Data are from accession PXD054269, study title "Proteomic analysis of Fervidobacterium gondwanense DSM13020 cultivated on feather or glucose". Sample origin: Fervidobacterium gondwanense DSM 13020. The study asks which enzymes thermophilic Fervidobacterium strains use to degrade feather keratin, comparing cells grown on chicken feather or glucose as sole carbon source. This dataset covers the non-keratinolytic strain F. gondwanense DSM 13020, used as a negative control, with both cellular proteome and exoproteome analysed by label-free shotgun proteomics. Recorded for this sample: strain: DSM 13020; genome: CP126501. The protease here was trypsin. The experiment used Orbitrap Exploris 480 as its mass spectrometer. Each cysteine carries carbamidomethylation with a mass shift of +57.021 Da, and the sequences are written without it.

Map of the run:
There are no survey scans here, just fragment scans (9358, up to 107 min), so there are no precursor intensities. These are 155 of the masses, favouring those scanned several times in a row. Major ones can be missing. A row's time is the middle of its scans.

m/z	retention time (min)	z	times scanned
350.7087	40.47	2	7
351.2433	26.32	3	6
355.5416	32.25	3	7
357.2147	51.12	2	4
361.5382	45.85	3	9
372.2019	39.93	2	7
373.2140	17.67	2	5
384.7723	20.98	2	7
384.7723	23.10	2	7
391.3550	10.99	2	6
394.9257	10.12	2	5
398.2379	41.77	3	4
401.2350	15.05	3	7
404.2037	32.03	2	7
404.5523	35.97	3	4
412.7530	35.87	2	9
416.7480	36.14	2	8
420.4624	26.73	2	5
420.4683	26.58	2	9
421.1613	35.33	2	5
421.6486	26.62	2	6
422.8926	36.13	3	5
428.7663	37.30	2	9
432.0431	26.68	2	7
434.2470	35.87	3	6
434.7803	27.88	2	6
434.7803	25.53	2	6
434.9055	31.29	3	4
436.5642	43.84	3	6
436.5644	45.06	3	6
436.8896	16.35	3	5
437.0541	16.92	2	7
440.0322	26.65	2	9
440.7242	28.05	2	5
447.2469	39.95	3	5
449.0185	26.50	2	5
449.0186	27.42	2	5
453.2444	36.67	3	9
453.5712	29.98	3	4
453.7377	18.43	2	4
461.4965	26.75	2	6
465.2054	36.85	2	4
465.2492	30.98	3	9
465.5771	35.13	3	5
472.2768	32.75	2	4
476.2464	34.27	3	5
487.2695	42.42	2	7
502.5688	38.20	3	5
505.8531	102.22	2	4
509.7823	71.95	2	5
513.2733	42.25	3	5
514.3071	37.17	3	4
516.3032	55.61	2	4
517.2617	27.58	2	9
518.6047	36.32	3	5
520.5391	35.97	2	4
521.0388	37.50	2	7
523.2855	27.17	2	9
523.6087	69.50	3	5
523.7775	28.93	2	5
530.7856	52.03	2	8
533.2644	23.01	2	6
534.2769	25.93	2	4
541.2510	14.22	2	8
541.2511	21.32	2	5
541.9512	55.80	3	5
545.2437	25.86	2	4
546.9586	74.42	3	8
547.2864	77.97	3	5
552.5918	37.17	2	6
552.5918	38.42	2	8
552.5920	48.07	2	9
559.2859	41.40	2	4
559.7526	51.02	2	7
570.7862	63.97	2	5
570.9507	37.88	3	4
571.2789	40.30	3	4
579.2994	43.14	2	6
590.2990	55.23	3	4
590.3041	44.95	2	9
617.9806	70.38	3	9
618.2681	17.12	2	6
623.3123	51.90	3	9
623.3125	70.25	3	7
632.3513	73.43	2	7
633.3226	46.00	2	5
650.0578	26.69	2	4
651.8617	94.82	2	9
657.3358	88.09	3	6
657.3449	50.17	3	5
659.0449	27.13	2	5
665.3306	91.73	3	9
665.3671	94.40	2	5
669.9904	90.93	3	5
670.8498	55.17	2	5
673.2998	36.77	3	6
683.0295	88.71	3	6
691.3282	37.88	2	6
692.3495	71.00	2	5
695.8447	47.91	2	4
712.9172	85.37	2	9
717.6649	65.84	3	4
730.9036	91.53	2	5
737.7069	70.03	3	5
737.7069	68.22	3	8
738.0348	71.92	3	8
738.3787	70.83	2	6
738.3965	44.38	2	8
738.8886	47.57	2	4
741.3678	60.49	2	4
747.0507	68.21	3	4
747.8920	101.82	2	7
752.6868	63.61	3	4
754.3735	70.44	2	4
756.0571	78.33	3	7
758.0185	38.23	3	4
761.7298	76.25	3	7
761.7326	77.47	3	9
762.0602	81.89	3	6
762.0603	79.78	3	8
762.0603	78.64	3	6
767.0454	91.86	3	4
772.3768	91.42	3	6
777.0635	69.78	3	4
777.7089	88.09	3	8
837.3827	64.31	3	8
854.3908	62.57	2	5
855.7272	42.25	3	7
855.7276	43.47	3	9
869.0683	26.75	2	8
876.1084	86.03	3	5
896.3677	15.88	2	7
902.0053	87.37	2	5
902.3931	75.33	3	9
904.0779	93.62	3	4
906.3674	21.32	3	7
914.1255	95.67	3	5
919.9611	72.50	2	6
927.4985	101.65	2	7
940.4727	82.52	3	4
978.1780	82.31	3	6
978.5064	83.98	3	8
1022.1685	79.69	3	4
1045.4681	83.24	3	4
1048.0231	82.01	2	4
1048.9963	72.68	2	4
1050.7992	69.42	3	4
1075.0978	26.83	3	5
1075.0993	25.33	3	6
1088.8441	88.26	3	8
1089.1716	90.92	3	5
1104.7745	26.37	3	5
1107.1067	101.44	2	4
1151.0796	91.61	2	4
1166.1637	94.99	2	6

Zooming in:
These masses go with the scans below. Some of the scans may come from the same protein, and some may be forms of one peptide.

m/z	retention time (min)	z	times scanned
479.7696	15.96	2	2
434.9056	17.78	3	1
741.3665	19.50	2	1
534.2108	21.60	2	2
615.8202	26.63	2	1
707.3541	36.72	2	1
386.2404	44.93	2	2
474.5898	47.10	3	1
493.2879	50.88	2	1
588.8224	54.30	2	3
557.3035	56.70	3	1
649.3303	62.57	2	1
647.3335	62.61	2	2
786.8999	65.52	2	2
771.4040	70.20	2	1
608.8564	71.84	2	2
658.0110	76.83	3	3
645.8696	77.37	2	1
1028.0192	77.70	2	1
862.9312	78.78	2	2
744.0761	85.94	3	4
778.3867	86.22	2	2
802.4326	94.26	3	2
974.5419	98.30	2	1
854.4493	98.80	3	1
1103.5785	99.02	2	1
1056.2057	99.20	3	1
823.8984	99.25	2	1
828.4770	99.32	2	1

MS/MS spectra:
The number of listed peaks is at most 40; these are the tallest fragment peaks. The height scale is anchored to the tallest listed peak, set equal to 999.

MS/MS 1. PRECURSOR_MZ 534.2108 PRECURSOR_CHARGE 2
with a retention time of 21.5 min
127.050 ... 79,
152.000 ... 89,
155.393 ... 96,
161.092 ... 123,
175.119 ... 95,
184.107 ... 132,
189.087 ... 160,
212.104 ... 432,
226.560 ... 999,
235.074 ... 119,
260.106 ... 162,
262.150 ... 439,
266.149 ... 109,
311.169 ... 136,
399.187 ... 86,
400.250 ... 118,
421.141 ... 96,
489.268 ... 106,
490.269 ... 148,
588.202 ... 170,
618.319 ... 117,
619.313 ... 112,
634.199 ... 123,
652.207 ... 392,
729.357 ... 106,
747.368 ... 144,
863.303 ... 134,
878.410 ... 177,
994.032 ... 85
Candidate peptides:
#1 M(+15.99)SGECAPNVS (fair)
Annotation: 235.074 (b2); 399.187 (y4-NH3); 421.141 (b4); 634.199 (b6-H2O); 652.207 (b6); 863.303 (b8)

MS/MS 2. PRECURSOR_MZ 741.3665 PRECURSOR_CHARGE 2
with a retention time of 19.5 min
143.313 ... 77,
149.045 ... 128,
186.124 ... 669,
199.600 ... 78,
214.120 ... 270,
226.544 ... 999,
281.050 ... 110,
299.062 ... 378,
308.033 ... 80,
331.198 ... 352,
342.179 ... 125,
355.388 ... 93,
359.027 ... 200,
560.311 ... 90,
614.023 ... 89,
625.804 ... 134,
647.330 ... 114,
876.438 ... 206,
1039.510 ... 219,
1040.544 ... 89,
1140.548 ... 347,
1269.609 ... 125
Candidate peptides:
#1 NVQTYTQSGTAPSK (firm)
Annotation: 186.124 (a2); 214.120 (b2); 331.198 (y3); 342.179 (b3); 560.311 (y6); 625.804 (y12-H2O²⁺); 647.330 (y7); 876.438 (y9); 1039.510 (y10); 1140.548 (y11)

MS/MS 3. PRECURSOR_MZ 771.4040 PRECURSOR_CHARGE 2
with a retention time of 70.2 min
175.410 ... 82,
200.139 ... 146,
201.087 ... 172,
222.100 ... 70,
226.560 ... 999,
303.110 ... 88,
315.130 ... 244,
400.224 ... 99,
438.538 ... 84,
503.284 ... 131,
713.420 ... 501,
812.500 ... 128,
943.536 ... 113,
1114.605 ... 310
Candidate peptides:
#1 AENIGNMVPLNIEK (firm)
Annotation: 201.087 (b2); 315.130 (b3); 503.284 (y4); 713.420 (y6); 812.500 (y7); 943.536 (y8); 1114.605 (y10)

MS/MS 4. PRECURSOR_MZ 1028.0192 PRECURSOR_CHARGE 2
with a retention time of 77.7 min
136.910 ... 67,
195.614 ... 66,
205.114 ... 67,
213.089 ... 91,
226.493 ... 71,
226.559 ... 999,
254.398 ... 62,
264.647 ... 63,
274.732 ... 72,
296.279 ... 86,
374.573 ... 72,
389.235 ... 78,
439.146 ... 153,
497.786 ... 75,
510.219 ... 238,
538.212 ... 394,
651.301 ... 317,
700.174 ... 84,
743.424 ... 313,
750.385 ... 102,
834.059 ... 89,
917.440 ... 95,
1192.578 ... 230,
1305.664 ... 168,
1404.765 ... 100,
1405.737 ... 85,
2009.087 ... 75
Candidate peptides:
#1 (-17.03)-QDPDVIVIGGYGDPKEIEK (good)
Annotation: 389.235 (y3); 439.146 (b4); 510.219 (a5); 538.212 (b5); 651.301 (b6); 743.424 (y6); 1192.578 (y11); 1305.664 (y12)

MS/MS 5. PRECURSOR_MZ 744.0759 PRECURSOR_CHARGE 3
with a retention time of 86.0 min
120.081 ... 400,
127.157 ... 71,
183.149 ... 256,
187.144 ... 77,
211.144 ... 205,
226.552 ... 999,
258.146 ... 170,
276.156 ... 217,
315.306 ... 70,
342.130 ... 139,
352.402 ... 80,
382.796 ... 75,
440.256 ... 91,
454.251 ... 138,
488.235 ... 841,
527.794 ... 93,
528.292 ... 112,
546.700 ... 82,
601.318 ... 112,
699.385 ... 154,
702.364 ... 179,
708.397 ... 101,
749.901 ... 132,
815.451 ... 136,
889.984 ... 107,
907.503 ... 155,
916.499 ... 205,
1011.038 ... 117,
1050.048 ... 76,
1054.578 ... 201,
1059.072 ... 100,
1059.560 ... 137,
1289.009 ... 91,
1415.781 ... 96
Candidate peptides:
#1 IPLENRPTVFFTITIPDEK (good)
Annotation: 120.081 (F immonium); 183.149 (a2); 211.144 (b2); 258.146 (y2-H2O); 276.156 (y2); 342.130 (internal PDE); 488.235 (y4); 601.318 (y5); 699.385 (b12-H2O²⁺); 702.364 (y6); 815.451 (y7); 916.499 (y8); 1059.072 (y18²⁺); 1415.781 (b12)

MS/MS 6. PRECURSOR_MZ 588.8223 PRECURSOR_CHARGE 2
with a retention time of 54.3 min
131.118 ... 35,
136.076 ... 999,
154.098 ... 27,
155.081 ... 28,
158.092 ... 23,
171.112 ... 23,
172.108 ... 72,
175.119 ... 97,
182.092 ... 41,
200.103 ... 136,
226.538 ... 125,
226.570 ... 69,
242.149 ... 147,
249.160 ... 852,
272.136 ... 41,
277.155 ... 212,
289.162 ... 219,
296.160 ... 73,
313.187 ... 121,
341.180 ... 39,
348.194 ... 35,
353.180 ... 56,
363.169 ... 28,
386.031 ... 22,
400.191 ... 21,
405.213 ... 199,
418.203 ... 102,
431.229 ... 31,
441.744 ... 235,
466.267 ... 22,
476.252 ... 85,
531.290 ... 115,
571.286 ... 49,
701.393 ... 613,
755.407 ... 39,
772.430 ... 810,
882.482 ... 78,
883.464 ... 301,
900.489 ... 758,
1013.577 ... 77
Candidate peptides:
#1 YLQALGLENR (firm)
Annotation: 136.076 (Y immonium); 158.092 (y1-NH3); 171.112 (internal LG); 172.108 (internal QA-CO); 175.119 (y1); 200.103 (internal QA); 242.149 (internal LQ); 249.160 (a2); 272.136 (y2-NH3); 277.155 (b2); 289.162 (y2); 313.187 (internal LQA); 400.191 (y3-H2O); 405.213 (b3); 418.203 (y3); 441.744 (y8-H2O²⁺); 476.252 (b4); 531.290 (y4); 571.286 (y5-NH3); 701.393 (y6); 755.407 (y7-NH3); 772.430 (y7); 882.482 (y8-H2O); 883.464 (y8-NH3); 900.489 (y8); 1013.577 (y9)

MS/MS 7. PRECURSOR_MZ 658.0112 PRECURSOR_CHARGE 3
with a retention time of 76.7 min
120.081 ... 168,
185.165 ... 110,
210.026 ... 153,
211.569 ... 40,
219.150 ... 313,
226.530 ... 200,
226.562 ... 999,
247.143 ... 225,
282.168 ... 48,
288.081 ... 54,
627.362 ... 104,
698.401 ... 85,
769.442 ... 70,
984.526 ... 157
Candidate peptides:
#1 VFVIDGDEISQAAPHVFK (good)
Annotation: 120.081 (F immonium); 219.150 (a2); 247.143 (b2); 288.081 (internal DGD); 627.362 (y5); 698.401 (y6); 769.442 (y7); 984.526 (y9)

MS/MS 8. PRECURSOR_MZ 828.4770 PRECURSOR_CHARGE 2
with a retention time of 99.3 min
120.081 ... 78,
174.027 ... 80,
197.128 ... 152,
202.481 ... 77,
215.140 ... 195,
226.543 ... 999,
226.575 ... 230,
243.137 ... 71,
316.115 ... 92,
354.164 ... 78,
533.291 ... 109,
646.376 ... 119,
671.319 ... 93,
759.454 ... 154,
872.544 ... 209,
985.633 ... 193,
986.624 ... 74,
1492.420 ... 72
Candidate peptides:
#1 EIEADILIILTGVEK (good)
Annotation: 215.140 (a2); 243.137 (b2); 316.115 (internal EAD); 354.164 (b3-H2O); 533.291 (y5); 646.376 (y6); 671.319 (b6); 759.454 (y7); 872.544 (y8); 985.633 (y9)

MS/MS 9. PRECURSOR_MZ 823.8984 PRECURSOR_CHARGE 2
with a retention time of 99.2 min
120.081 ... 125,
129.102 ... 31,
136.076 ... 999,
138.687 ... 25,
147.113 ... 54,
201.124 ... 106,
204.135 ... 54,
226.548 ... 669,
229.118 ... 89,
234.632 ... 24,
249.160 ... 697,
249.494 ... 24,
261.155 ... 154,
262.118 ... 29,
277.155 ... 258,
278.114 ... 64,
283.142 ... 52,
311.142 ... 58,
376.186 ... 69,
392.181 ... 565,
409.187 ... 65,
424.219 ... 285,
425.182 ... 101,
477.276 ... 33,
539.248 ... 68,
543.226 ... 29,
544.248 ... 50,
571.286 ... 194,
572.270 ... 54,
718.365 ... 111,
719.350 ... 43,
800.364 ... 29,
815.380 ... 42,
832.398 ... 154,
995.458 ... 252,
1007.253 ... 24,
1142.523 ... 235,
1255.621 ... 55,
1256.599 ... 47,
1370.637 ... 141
Candidate peptides:
#1 YLDIFYNFFYGGK (firm)
Annotation: 120.081 (F immonium); 129.102 (y1-H2O); 136.076 (Y immonium); 147.113 (y1); 201.124 (internal LD-CO); 204.135 (y2); 229.118 (internal LD); 249.160 (a2); 261.155 (y3); 262.118 (internal NF); 277.155 (b2); 278.114 (internal YN); 283.142 (internal FY-CO); 311.142 (internal FY); 376.186 (internal DIF); 392.181 (b3); 409.187 (internal NFF); 424.219 (y4); 425.182 (internal FYN); 539.248 (internal DIFY); 571.286 (y5); 718.365 (y6); 815.380 (precursor-NH3²⁺); 832.398 (y7); 995.458 (y8); 1142.523 (y9); 1255.621 (y10); 1370.637 (y11)

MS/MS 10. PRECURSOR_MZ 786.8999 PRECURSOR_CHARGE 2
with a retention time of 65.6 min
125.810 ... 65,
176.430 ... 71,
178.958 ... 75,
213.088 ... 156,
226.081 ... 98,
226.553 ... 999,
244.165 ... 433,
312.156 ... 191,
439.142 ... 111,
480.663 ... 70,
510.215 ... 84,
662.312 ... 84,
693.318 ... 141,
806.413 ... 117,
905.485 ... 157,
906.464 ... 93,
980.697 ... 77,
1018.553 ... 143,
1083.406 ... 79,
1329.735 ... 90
Candidate peptides:
#1 QDPDVIVIGGYGDPK (good)
Annotation: 226.081 (b2-H2O); 244.165 (y2); 312.156 (internal PDV); 439.142 (b4-NH3); 693.318 (y7); 806.413 (y8); 905.485 (y9); 1018.553 (y10)

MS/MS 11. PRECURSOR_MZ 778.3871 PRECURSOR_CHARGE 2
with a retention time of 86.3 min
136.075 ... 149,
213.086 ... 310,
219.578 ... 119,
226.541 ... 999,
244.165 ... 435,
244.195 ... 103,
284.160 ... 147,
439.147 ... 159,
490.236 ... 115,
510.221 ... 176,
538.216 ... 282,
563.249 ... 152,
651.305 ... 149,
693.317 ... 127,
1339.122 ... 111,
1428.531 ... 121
Against scan 4, the neutral mass is about 499.26 Da lighter. Shared peaks include scan 4's b4, b5 and b6. Moved by the same mass: scan 4's y6 to 244.165 (y2 here), y11 to 693.317 (y7 here).
Candidate peptides:
#1 (-17.03)-QDPDVIVIGGYGDPK (good)
Annotation: 136.075 (Y immonium); 244.165 (y2); 439.147 (b4); 510.221 (a5); 538.216 (b5); 651.305 (b6); 693.317 (y7)

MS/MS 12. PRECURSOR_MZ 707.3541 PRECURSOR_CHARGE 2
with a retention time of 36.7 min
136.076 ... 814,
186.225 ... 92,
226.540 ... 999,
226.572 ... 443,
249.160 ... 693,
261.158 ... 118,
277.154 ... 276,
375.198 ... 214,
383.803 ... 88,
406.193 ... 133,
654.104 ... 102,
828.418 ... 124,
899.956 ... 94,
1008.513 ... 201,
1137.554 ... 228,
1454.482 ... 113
Candidate peptides:
#1 YLEYQQTINNK (good)
Annotation: 136.076 (Y immonium); 249.160 (a2); 261.158 (y2); 277.154 (b2); 375.198 (y3); 406.193 (b3); 828.418 (y7-NH3); 1008.513 (y8); 1137.554 (y9)

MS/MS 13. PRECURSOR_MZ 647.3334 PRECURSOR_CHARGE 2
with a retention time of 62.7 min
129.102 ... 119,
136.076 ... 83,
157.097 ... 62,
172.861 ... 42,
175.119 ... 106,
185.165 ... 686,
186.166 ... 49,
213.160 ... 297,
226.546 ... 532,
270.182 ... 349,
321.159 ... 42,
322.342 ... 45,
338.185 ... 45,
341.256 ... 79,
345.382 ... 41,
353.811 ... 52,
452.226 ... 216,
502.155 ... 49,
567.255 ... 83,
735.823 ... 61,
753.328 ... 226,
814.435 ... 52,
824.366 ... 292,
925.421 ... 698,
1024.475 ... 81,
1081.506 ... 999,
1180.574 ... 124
Candidate peptides:
#1 IVGVTAWDNYR (firm)
Annotation: 129.102 (internal VG-CO); 136.076 (Y immonium); 157.097 (internal VG); 175.119 (y1); 185.165 (a2); 186.166 (a2 isotope); 213.160 (b2); 270.182 (b3); 321.159 (y2-NH3); 338.185 (y2); 452.226 (y3); 567.255 (y4); 753.328 (y5); 824.366 (y6); 925.421 (y7); 1024.475 (y8); 1081.506 (y9); 1180.574 (y10)

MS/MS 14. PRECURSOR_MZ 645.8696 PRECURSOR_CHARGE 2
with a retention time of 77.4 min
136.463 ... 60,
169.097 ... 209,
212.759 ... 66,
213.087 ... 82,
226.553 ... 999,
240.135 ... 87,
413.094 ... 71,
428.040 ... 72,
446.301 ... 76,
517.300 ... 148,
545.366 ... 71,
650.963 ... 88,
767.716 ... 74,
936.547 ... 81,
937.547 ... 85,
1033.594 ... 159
Candidate peptides:
#1 VSAPDYLVSIVK (good)
Annotation: 169.097 (b2-H2O); 240.135 (b3-H2O); 446.301 (y4); 517.300 (y9²⁺); 545.366 (y5); 936.547 (y8); 937.547 (y8 isotope); 1033.594 (y9)

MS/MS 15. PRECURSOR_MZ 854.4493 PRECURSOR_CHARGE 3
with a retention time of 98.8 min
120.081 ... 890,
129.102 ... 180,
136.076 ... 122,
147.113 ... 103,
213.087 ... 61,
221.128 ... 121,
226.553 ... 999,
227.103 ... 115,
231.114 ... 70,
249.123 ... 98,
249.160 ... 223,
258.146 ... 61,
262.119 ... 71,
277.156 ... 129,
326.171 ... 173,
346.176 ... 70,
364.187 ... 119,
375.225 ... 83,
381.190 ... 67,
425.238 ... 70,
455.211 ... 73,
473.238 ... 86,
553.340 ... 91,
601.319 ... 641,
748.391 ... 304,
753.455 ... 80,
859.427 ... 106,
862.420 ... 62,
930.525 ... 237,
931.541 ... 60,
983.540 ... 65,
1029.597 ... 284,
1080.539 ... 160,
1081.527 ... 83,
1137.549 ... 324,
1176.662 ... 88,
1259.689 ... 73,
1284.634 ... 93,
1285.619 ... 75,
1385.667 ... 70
Candidate peptides:
#1 IYSLKPDIVFTFGGFQFPEVEK (firm)
Annotation: 120.081 (F immonium); 129.102 (y1-H2O); 136.076 (Y immonium); 147.113 (y1); 213.087 (internal PD); 221.128 (internal FT-CO); 227.103 (internal PE); 231.114 (internal FT-H2O); 249.123 (internal FT); 249.160 (a2); 258.146 (y2-H2O); 262.119 (internal FGG); 277.156 (b2); 326.171 (internal PDI); 346.176 (b3-H2O); 364.187 (b3); 375.225 (y3); 425.238 (internal PDIV); 455.211 (internal PEVE); 473.238 (internal FPEV); 601.319 (y5); 748.391 (y6); 859.427 (y7-NH3); 930.525 (b8); 1029.597 (b9); 1080.539 (y9); 1137.549 (y10); 1176.662 (b10); 1259.689 (b11-H2O); 1284.634 (y11); 1385.667 (y12)

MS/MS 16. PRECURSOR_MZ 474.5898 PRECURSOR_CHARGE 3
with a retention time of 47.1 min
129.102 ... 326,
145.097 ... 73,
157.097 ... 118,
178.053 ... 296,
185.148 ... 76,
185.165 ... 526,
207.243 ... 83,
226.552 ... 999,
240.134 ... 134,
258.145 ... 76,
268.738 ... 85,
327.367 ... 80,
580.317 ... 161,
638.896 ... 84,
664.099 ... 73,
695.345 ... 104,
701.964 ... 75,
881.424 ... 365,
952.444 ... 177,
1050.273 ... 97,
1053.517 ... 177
Relative to scan 13, this peptide measures about 128.10 Da heavier. Moved by the same mass: that scan's y3 to 580.317 (y4 here), y4 to 695.345 (y5 here), y5 to 881.424 (y6 here), y7 to 1053.517 (y8 here).
Candidate peptides:
#1 IVGVTAWDNYRK (good)
Annotation: 129.102 (y1-H2O); 185.165 (a2); 240.134 (internal GVT-H2O); 258.145 (internal GVT); 580.317 (y4); 695.345 (y5); 881.424 (y6); 1053.517 (y8)

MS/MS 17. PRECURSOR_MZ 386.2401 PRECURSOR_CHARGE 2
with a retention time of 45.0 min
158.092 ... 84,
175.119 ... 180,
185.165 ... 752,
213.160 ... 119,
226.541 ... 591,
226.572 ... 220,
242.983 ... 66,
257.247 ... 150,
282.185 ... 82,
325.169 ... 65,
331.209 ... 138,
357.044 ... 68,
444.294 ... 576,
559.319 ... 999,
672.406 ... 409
Candidate peptides:
#1 VLDLGVR (firm)
Annotation: 158.092 (y1-NH3); 175.119 (y1); 185.165 (a2); 213.160 (b2); 331.209 (y3); 444.294 (y4); 559.319 (y5); 672.406 (y6)

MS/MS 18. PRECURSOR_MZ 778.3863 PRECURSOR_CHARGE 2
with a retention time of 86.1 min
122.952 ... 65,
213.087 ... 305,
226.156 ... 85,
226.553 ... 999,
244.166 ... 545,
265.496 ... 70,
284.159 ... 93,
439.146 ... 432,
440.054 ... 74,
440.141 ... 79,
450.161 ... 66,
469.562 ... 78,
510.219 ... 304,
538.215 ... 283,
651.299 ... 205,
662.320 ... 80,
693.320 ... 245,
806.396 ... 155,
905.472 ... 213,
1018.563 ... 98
Same precursor as scan 11 and at about the same time. The peaks in common include scan 11's b4, b5, b6, y2 and y7.
Candidate peptides:
#1 (-17.03)-QDPDVIVIGGYGDPK (good)
Annotation: 213.087 (internal DP); 226.156 (y2-H2O); 244.166 (y2); 439.146 (b4); 510.219 (a5); 538.215 (b5); 651.299 (b6); 693.320 (y7); 905.472 (y9); 1018.563 (y10)

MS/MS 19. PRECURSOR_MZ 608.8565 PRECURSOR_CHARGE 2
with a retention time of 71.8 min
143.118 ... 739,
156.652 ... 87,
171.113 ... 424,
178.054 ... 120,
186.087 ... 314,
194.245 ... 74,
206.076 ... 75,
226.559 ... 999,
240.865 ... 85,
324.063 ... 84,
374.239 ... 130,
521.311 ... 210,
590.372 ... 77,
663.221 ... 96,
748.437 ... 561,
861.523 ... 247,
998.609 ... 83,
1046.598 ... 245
Candidate peptides:
#1 AVGQLGAVFNIK (good)
Annotation: 143.118 (a2); 171.113 (b2); 186.087 (internal GQ); 374.239 (y3); 521.311 (y4); 748.437 (y7); 861.523 (y8); 1046.598 (y10)

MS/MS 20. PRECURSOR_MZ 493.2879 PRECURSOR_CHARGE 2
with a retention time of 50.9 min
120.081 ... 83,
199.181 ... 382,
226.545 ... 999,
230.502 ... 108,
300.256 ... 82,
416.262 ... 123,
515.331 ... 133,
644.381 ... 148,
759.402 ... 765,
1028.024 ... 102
Candidate peptides:
#1 LLDEVGIAR (firm)
Annotation: 199.181 (a2); 416.262 (y4); 515.331 (y5); 644.381 (y6); 759.402 (y7)

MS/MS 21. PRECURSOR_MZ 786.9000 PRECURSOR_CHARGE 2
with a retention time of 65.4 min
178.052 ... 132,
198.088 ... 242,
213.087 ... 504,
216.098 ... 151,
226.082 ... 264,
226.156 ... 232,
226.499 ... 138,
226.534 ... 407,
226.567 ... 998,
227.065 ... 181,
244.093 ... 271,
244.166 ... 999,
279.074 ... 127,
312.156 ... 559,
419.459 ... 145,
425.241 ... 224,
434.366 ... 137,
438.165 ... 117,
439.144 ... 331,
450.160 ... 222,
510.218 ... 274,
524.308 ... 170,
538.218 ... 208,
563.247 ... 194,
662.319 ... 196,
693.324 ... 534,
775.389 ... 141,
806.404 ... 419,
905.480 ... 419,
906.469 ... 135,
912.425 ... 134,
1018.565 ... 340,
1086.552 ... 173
Same precursor as scan 10 and at about the same time. Recurring here: that scan's y2, y7, y8, y9 and y10.
Candidate peptides:
#1 QDPDVIVIGGYGDPK (good)
Annotation: 213.087 (internal DP); 216.098 (a2); 226.082 (b2-H2O); 226.156 (y2-H2O); 227.065 (b2-NH3); 244.093 (b2); 244.166 (y2); 312.156 (internal PDV); 425.241 (internal PDVI); 438.165 (b4-H2O); 439.144 (b4-NH3); 524.308 (internal PDVIV); 538.218 (b5-NH3); 693.324 (y7); 806.404 (y8); 905.480 (y9); 1018.565 (y10)

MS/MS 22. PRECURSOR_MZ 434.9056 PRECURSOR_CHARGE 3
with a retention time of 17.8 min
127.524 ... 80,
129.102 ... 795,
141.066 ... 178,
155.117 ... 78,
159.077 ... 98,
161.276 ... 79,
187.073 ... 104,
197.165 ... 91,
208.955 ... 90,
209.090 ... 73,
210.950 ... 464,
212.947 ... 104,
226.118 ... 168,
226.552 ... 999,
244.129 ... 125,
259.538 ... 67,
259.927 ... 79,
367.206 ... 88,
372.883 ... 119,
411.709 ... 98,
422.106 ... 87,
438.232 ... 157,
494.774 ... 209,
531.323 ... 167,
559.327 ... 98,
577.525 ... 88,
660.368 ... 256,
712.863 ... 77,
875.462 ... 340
Candidate peptides:
#1 ADKISQELRDK (firm)
Annotation: 129.102 (y1-H2O); 159.077 (a2); 187.073 (b2); 244.129 (y2-H2O); 372.883 (y9³⁺); 438.232 (y7²⁺); 494.774 (y8²⁺); 531.323 (y4); 660.368 (y5); 875.462 (y7)

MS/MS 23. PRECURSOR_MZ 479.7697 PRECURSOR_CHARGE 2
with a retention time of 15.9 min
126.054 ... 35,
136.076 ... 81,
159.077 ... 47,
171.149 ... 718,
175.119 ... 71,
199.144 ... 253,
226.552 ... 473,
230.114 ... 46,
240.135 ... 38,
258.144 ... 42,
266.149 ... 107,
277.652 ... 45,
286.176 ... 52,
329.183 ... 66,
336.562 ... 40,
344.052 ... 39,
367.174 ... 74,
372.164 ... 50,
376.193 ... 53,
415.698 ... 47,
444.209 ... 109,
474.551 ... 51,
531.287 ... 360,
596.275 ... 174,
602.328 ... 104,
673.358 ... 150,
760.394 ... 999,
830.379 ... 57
Candidate peptides:
#1 VVSAAPSATR (firm)
Annotation: 159.077 (internal SA); 171.149 (a2); 175.119 (y1); 199.144 (b2); 230.114 (internal SAA); 240.135 (internal AAP); 258.144 (internal VSA); 266.149 (y5²⁺); 286.176 (b3); 329.183 (internal VSAA); 531.287 (y5); 602.328 (y6); 673.358 (y7); 760.394 (y8)

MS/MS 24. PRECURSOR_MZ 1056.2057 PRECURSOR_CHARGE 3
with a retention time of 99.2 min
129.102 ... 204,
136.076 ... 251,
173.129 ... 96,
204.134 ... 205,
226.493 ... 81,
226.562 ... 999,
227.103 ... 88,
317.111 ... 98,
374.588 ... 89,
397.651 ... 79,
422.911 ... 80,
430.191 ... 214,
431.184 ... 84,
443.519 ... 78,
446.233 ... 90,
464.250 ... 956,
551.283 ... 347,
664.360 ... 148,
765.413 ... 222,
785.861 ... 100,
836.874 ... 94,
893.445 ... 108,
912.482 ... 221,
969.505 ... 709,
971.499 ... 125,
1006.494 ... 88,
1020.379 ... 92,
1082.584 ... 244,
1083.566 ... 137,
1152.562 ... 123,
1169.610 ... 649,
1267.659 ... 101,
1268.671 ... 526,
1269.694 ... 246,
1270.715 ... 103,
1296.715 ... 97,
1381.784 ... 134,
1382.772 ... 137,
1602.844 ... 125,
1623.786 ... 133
Candidate peptides:
#1 LSNDFGPETYKAELGYIVSLGFTLSPYGK (good)
Annotation: 129.102 (y1-H2O); 136.076 (Y immonium); 173.129 (a2); 204.134 (y2); 227.103 (internal PE); 317.111 (internal SND); 430.191 (b4); 464.250 (y4); 551.283 (y5); 664.360 (y6); 765.413 (y7); 912.482 (y8); 969.505 (y9); 1082.584 (y10); 1169.610 (y11); 1268.671 (y12); 1381.784 (y13)

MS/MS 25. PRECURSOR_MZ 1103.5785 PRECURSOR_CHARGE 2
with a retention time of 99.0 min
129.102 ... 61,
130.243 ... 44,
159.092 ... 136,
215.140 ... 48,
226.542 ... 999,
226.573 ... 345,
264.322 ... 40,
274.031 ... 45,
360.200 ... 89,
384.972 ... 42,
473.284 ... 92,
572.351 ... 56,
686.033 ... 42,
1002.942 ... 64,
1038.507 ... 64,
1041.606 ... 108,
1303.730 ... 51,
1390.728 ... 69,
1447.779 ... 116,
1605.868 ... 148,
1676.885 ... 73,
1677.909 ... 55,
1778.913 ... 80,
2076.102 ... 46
Candidate peptides:
#1 ELWTAGTGSYVNELIVIAGGR (good)
Annotation: 159.092 (W immonium); 215.140 (a2); 360.200 (y4); 473.284 (y5); 572.351 (y6); 1041.606 (y10); 1303.730 (y12); 1447.779 (y14); 1605.868 (y16); 1676.885 (y17)

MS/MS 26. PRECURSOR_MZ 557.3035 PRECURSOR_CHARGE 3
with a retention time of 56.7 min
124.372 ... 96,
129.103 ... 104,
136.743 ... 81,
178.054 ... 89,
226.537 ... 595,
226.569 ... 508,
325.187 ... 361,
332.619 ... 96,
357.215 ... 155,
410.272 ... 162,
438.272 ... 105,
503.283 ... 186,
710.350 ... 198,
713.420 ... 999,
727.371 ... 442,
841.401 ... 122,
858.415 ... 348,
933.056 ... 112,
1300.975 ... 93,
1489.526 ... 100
Candidate peptides:
#1 KAENIGNMVPLNIEK (good)
Annotation: 129.103 (y1-H2O); 325.187 (internal PLN); 357.215 (y6²⁺); 438.272 (internal PLNI); 503.283 (y4); 710.350 (b7-NH3); 713.420 (y6); 727.371 (b7); 858.415 (b8)

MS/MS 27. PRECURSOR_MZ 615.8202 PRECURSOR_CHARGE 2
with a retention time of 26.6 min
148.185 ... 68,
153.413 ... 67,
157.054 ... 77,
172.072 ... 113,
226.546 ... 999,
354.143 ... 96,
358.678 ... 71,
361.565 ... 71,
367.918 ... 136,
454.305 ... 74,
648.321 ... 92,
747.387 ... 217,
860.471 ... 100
Candidate peptides:
#1 GNAQIVVEDSAK (good)
Annotation: 172.072 (b2); 354.143 (b4-NH3); 648.321 (y6); 747.387 (y7); 860.471 (y8)

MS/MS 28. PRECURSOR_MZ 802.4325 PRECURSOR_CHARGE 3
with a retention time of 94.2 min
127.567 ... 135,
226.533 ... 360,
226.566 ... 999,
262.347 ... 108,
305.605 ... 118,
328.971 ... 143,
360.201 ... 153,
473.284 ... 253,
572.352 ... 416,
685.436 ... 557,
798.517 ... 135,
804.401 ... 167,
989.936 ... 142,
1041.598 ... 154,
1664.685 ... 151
Relative to scan 25, the neutral mass is about 199.13 Da heavier. Recurring here: that scan's y4, y5, y6 and y10.
Candidate peptides:
#1 AKELWTAGTGSYVNELIVIAGGR (good)
Annotation: 360.201 (y4); 473.284 (y5); 572.352 (y6); 685.436 (y7); 798.517 (y8); 804.401 (b15²⁺); 1041.598 (y10)

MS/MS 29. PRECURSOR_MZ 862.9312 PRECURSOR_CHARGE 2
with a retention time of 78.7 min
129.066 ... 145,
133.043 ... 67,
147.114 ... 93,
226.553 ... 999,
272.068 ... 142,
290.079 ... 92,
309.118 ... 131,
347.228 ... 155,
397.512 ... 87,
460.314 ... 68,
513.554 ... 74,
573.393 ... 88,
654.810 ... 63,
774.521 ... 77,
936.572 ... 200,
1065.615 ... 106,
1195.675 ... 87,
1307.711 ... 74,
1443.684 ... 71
Candidate peptides:
#1 ECQNQEYSLLLSIK (firm)
Annotation: 133.043 (C(cam) immonium); 147.114 (y1); 272.068 (b2-H2O); 290.079 (b2); 347.228 (y3); 460.314 (y4); 573.393 (y5); 936.572 (y8); 1065.615 (y9); 1307.711 (y11)

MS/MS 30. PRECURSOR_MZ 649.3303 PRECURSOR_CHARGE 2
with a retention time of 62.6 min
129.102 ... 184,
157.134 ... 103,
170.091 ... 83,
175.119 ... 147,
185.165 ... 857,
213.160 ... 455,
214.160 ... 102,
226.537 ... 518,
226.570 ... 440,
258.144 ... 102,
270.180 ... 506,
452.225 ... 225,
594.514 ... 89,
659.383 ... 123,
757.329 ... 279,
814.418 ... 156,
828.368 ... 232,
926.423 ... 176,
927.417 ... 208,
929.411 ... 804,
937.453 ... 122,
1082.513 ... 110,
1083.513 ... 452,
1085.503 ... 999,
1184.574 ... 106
Compared with scan 13, this peptide measures about 3.99 Da heavier. Shared peaks include scan 13's b2, b3, y1 and y3. Shifted by that mass: scan 13's y5 to 757.329, y6 to 828.368, y7 to 929.411, y9 to 1085.503, y10 to 1184.574.
Candidate peptides:
#1 IVGVTAW(+3.99)DNYR (good)
Annotation: 175.119 (y1); 185.165 (a2); 213.160 (b2); 258.144 (internal GVT); 270.180 (b3); 452.225 (y3); 757.329 (y5); 828.368 (y6); 929.411 (y7); 1085.503 (y9); 1184.574 (y10)

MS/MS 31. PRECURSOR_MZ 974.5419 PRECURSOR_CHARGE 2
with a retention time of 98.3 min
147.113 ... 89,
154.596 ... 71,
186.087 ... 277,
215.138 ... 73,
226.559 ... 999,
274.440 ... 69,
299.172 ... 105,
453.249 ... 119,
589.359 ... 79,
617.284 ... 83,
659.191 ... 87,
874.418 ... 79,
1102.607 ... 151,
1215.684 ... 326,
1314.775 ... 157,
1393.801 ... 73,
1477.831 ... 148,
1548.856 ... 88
Candidate peptides:
#1 ANLTAYVLNANTLTDIIK (firm)
Annotation: 147.113 (y1); 186.087 (b2); 215.138 (internal LT); 299.172 (b3); 453.249 (b5-H2O); 589.359 (y5); 617.284 (b6-NH3); 1102.607 (y10); 1215.684 (y11); 1314.775 (y12); 1477.831 (y13); 1548.856 (y14)

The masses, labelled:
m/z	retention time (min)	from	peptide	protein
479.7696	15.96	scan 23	VVSAAPSATR	Iron complex transport system substrate-binding protein (A0A1M7SAG2)
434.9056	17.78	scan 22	ADKISQELRDK	Iron complex transport system substrate-binding protein (A0A1M7SAG2)
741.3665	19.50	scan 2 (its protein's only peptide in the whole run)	NVQTYTQSGTAPSK	Iron(III) transport system substrate-binding protein (A0A1M7SZ91) (rests on one peptide)
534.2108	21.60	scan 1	M(+15.99)SGECAPNVS (uncertain)	-
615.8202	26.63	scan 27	GNAQIVVEDSAK	EF-hand domain-containing protein (A0A1M7SVZ7)
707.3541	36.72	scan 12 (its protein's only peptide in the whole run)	YLEYQQTINNK	Periplasmic chaperone for outer membrane proteins Skp (A0A1M7SDX5) (rests on one peptide)
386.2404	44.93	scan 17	VLDLGVR	Uncharacterized protein (A0A1M7SEK9)
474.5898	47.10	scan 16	IVGVTAWDNYRK	Iron complex transport system substrate-binding protein (A0A1M7SAG2)
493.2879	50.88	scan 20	LLDEVGIAR	EF-hand domain-containing protein (A0A1M7SVZ7)
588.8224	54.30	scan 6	YLQALGLENR	Iron complex transport system substrate-binding protein (A0A1M7SAG2)
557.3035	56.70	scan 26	KAENIGNMVPLNIEK	Iron complex transport system substrate-binding protein (A0A1M7SAG2)
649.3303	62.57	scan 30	IVGVTAW(+3.99)DNYR	Iron complex transport system substrate-binding protein (A0A1M7SAG2)
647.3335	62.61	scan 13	IVGVTAWDNYR	Iron complex transport system substrate-binding protein (A0A1M7SAG2)
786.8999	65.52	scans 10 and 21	QDPDVIVIGGYGDPK	Iron complex transport system substrate-binding protein (A0A1M7SAG2)
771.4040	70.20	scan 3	AENIGNMVPLNIEK	Iron complex transport system substrate-binding protein (A0A1M7SAG2)
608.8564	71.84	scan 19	AVGQLGAVFNIK	Iron complex transport system substrate-binding protein (A0A1M7SAG2)
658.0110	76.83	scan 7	VFVIDGDEISQAAPHVFK	Iron complex transport system substrate-binding protein (A0A1M7SAG2)
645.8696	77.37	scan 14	VSAPDYLVSIVK	EF-hand domain-containing protein (A0A1M7SVZ7)
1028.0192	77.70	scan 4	(-17.03)-QDPDVIVIGGYGDPKEIEK	Iron complex transport system substrate-binding protein (A0A1M7SAG2)
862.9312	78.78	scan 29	ECQNQEYSLLLSIK	-
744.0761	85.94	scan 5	IPLENRPTVFFTITIPDEK	Iron complex transport system substrate-binding protein (A0A1M7SAG2)
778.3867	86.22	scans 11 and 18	(-17.03)-QDPDVIVIGGYGDPK	Iron complex transport system substrate-binding protein (A0A1M7SAG2)
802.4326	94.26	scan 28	AKELWTAGTGSYVNELIVIAGGR	Iron complex transport system substrate-binding protein (A0A1M7SAG2)
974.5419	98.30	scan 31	ANLTAYVLNANTLTDIIK	Iron complex transport system substrate-binding protein (A0A1M7SAG2)
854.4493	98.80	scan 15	IYSLKPDIVFTFGGFQFPEVEK	Iron complex transport system substrate-binding protein (A0A1M7SAG2)
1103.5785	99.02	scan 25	ELWTAGTGSYVNELIVIAGGR	Iron complex transport system substrate-binding protein (A0A1M7SAG2)
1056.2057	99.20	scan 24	LSNDFGPETYKAELGYIVSLGFTLSPYGK	Uncharacterized protein (A0A1M7SEK9)
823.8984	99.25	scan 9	YLDIFYNFFYGGK	Iron complex transport system substrate-binding protein (A0A1M7SAG2)
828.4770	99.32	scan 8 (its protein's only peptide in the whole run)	EIEADILIILTGVEK	Carbamate kinase (A0A1M7RW14) (rests on one peptide)

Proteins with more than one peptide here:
- Scans 3, 4, 5, 6, 7, 9, 10, 11, 13, 15, 16, 18, 19, 21, 22, 23, 25, 26, 28, 30 and 31: 17 peptides of Iron complex transport system substrate-binding protein (SAMN02745226_00673, A0A1M7SAG2). These scans cover residues 44-111, 115-144, 147-157, 168-209, 232-250 and 269-299 of its 299 residues.
- Scans 14, 20 and 27: 3 peptides of EF-hand domain-containing protein (SAMN02745226_01306, A0A1M7SVZ7). These scans cover residues 78-101 and 150-158 of its 439 residues.
- Scans 17 and 24: 2 peptides of Uncharacterized protein (SAMN02745226_00826, A0A1M7SEK9). These scans cover residues 127-133 and 266-294 of its 387 residues.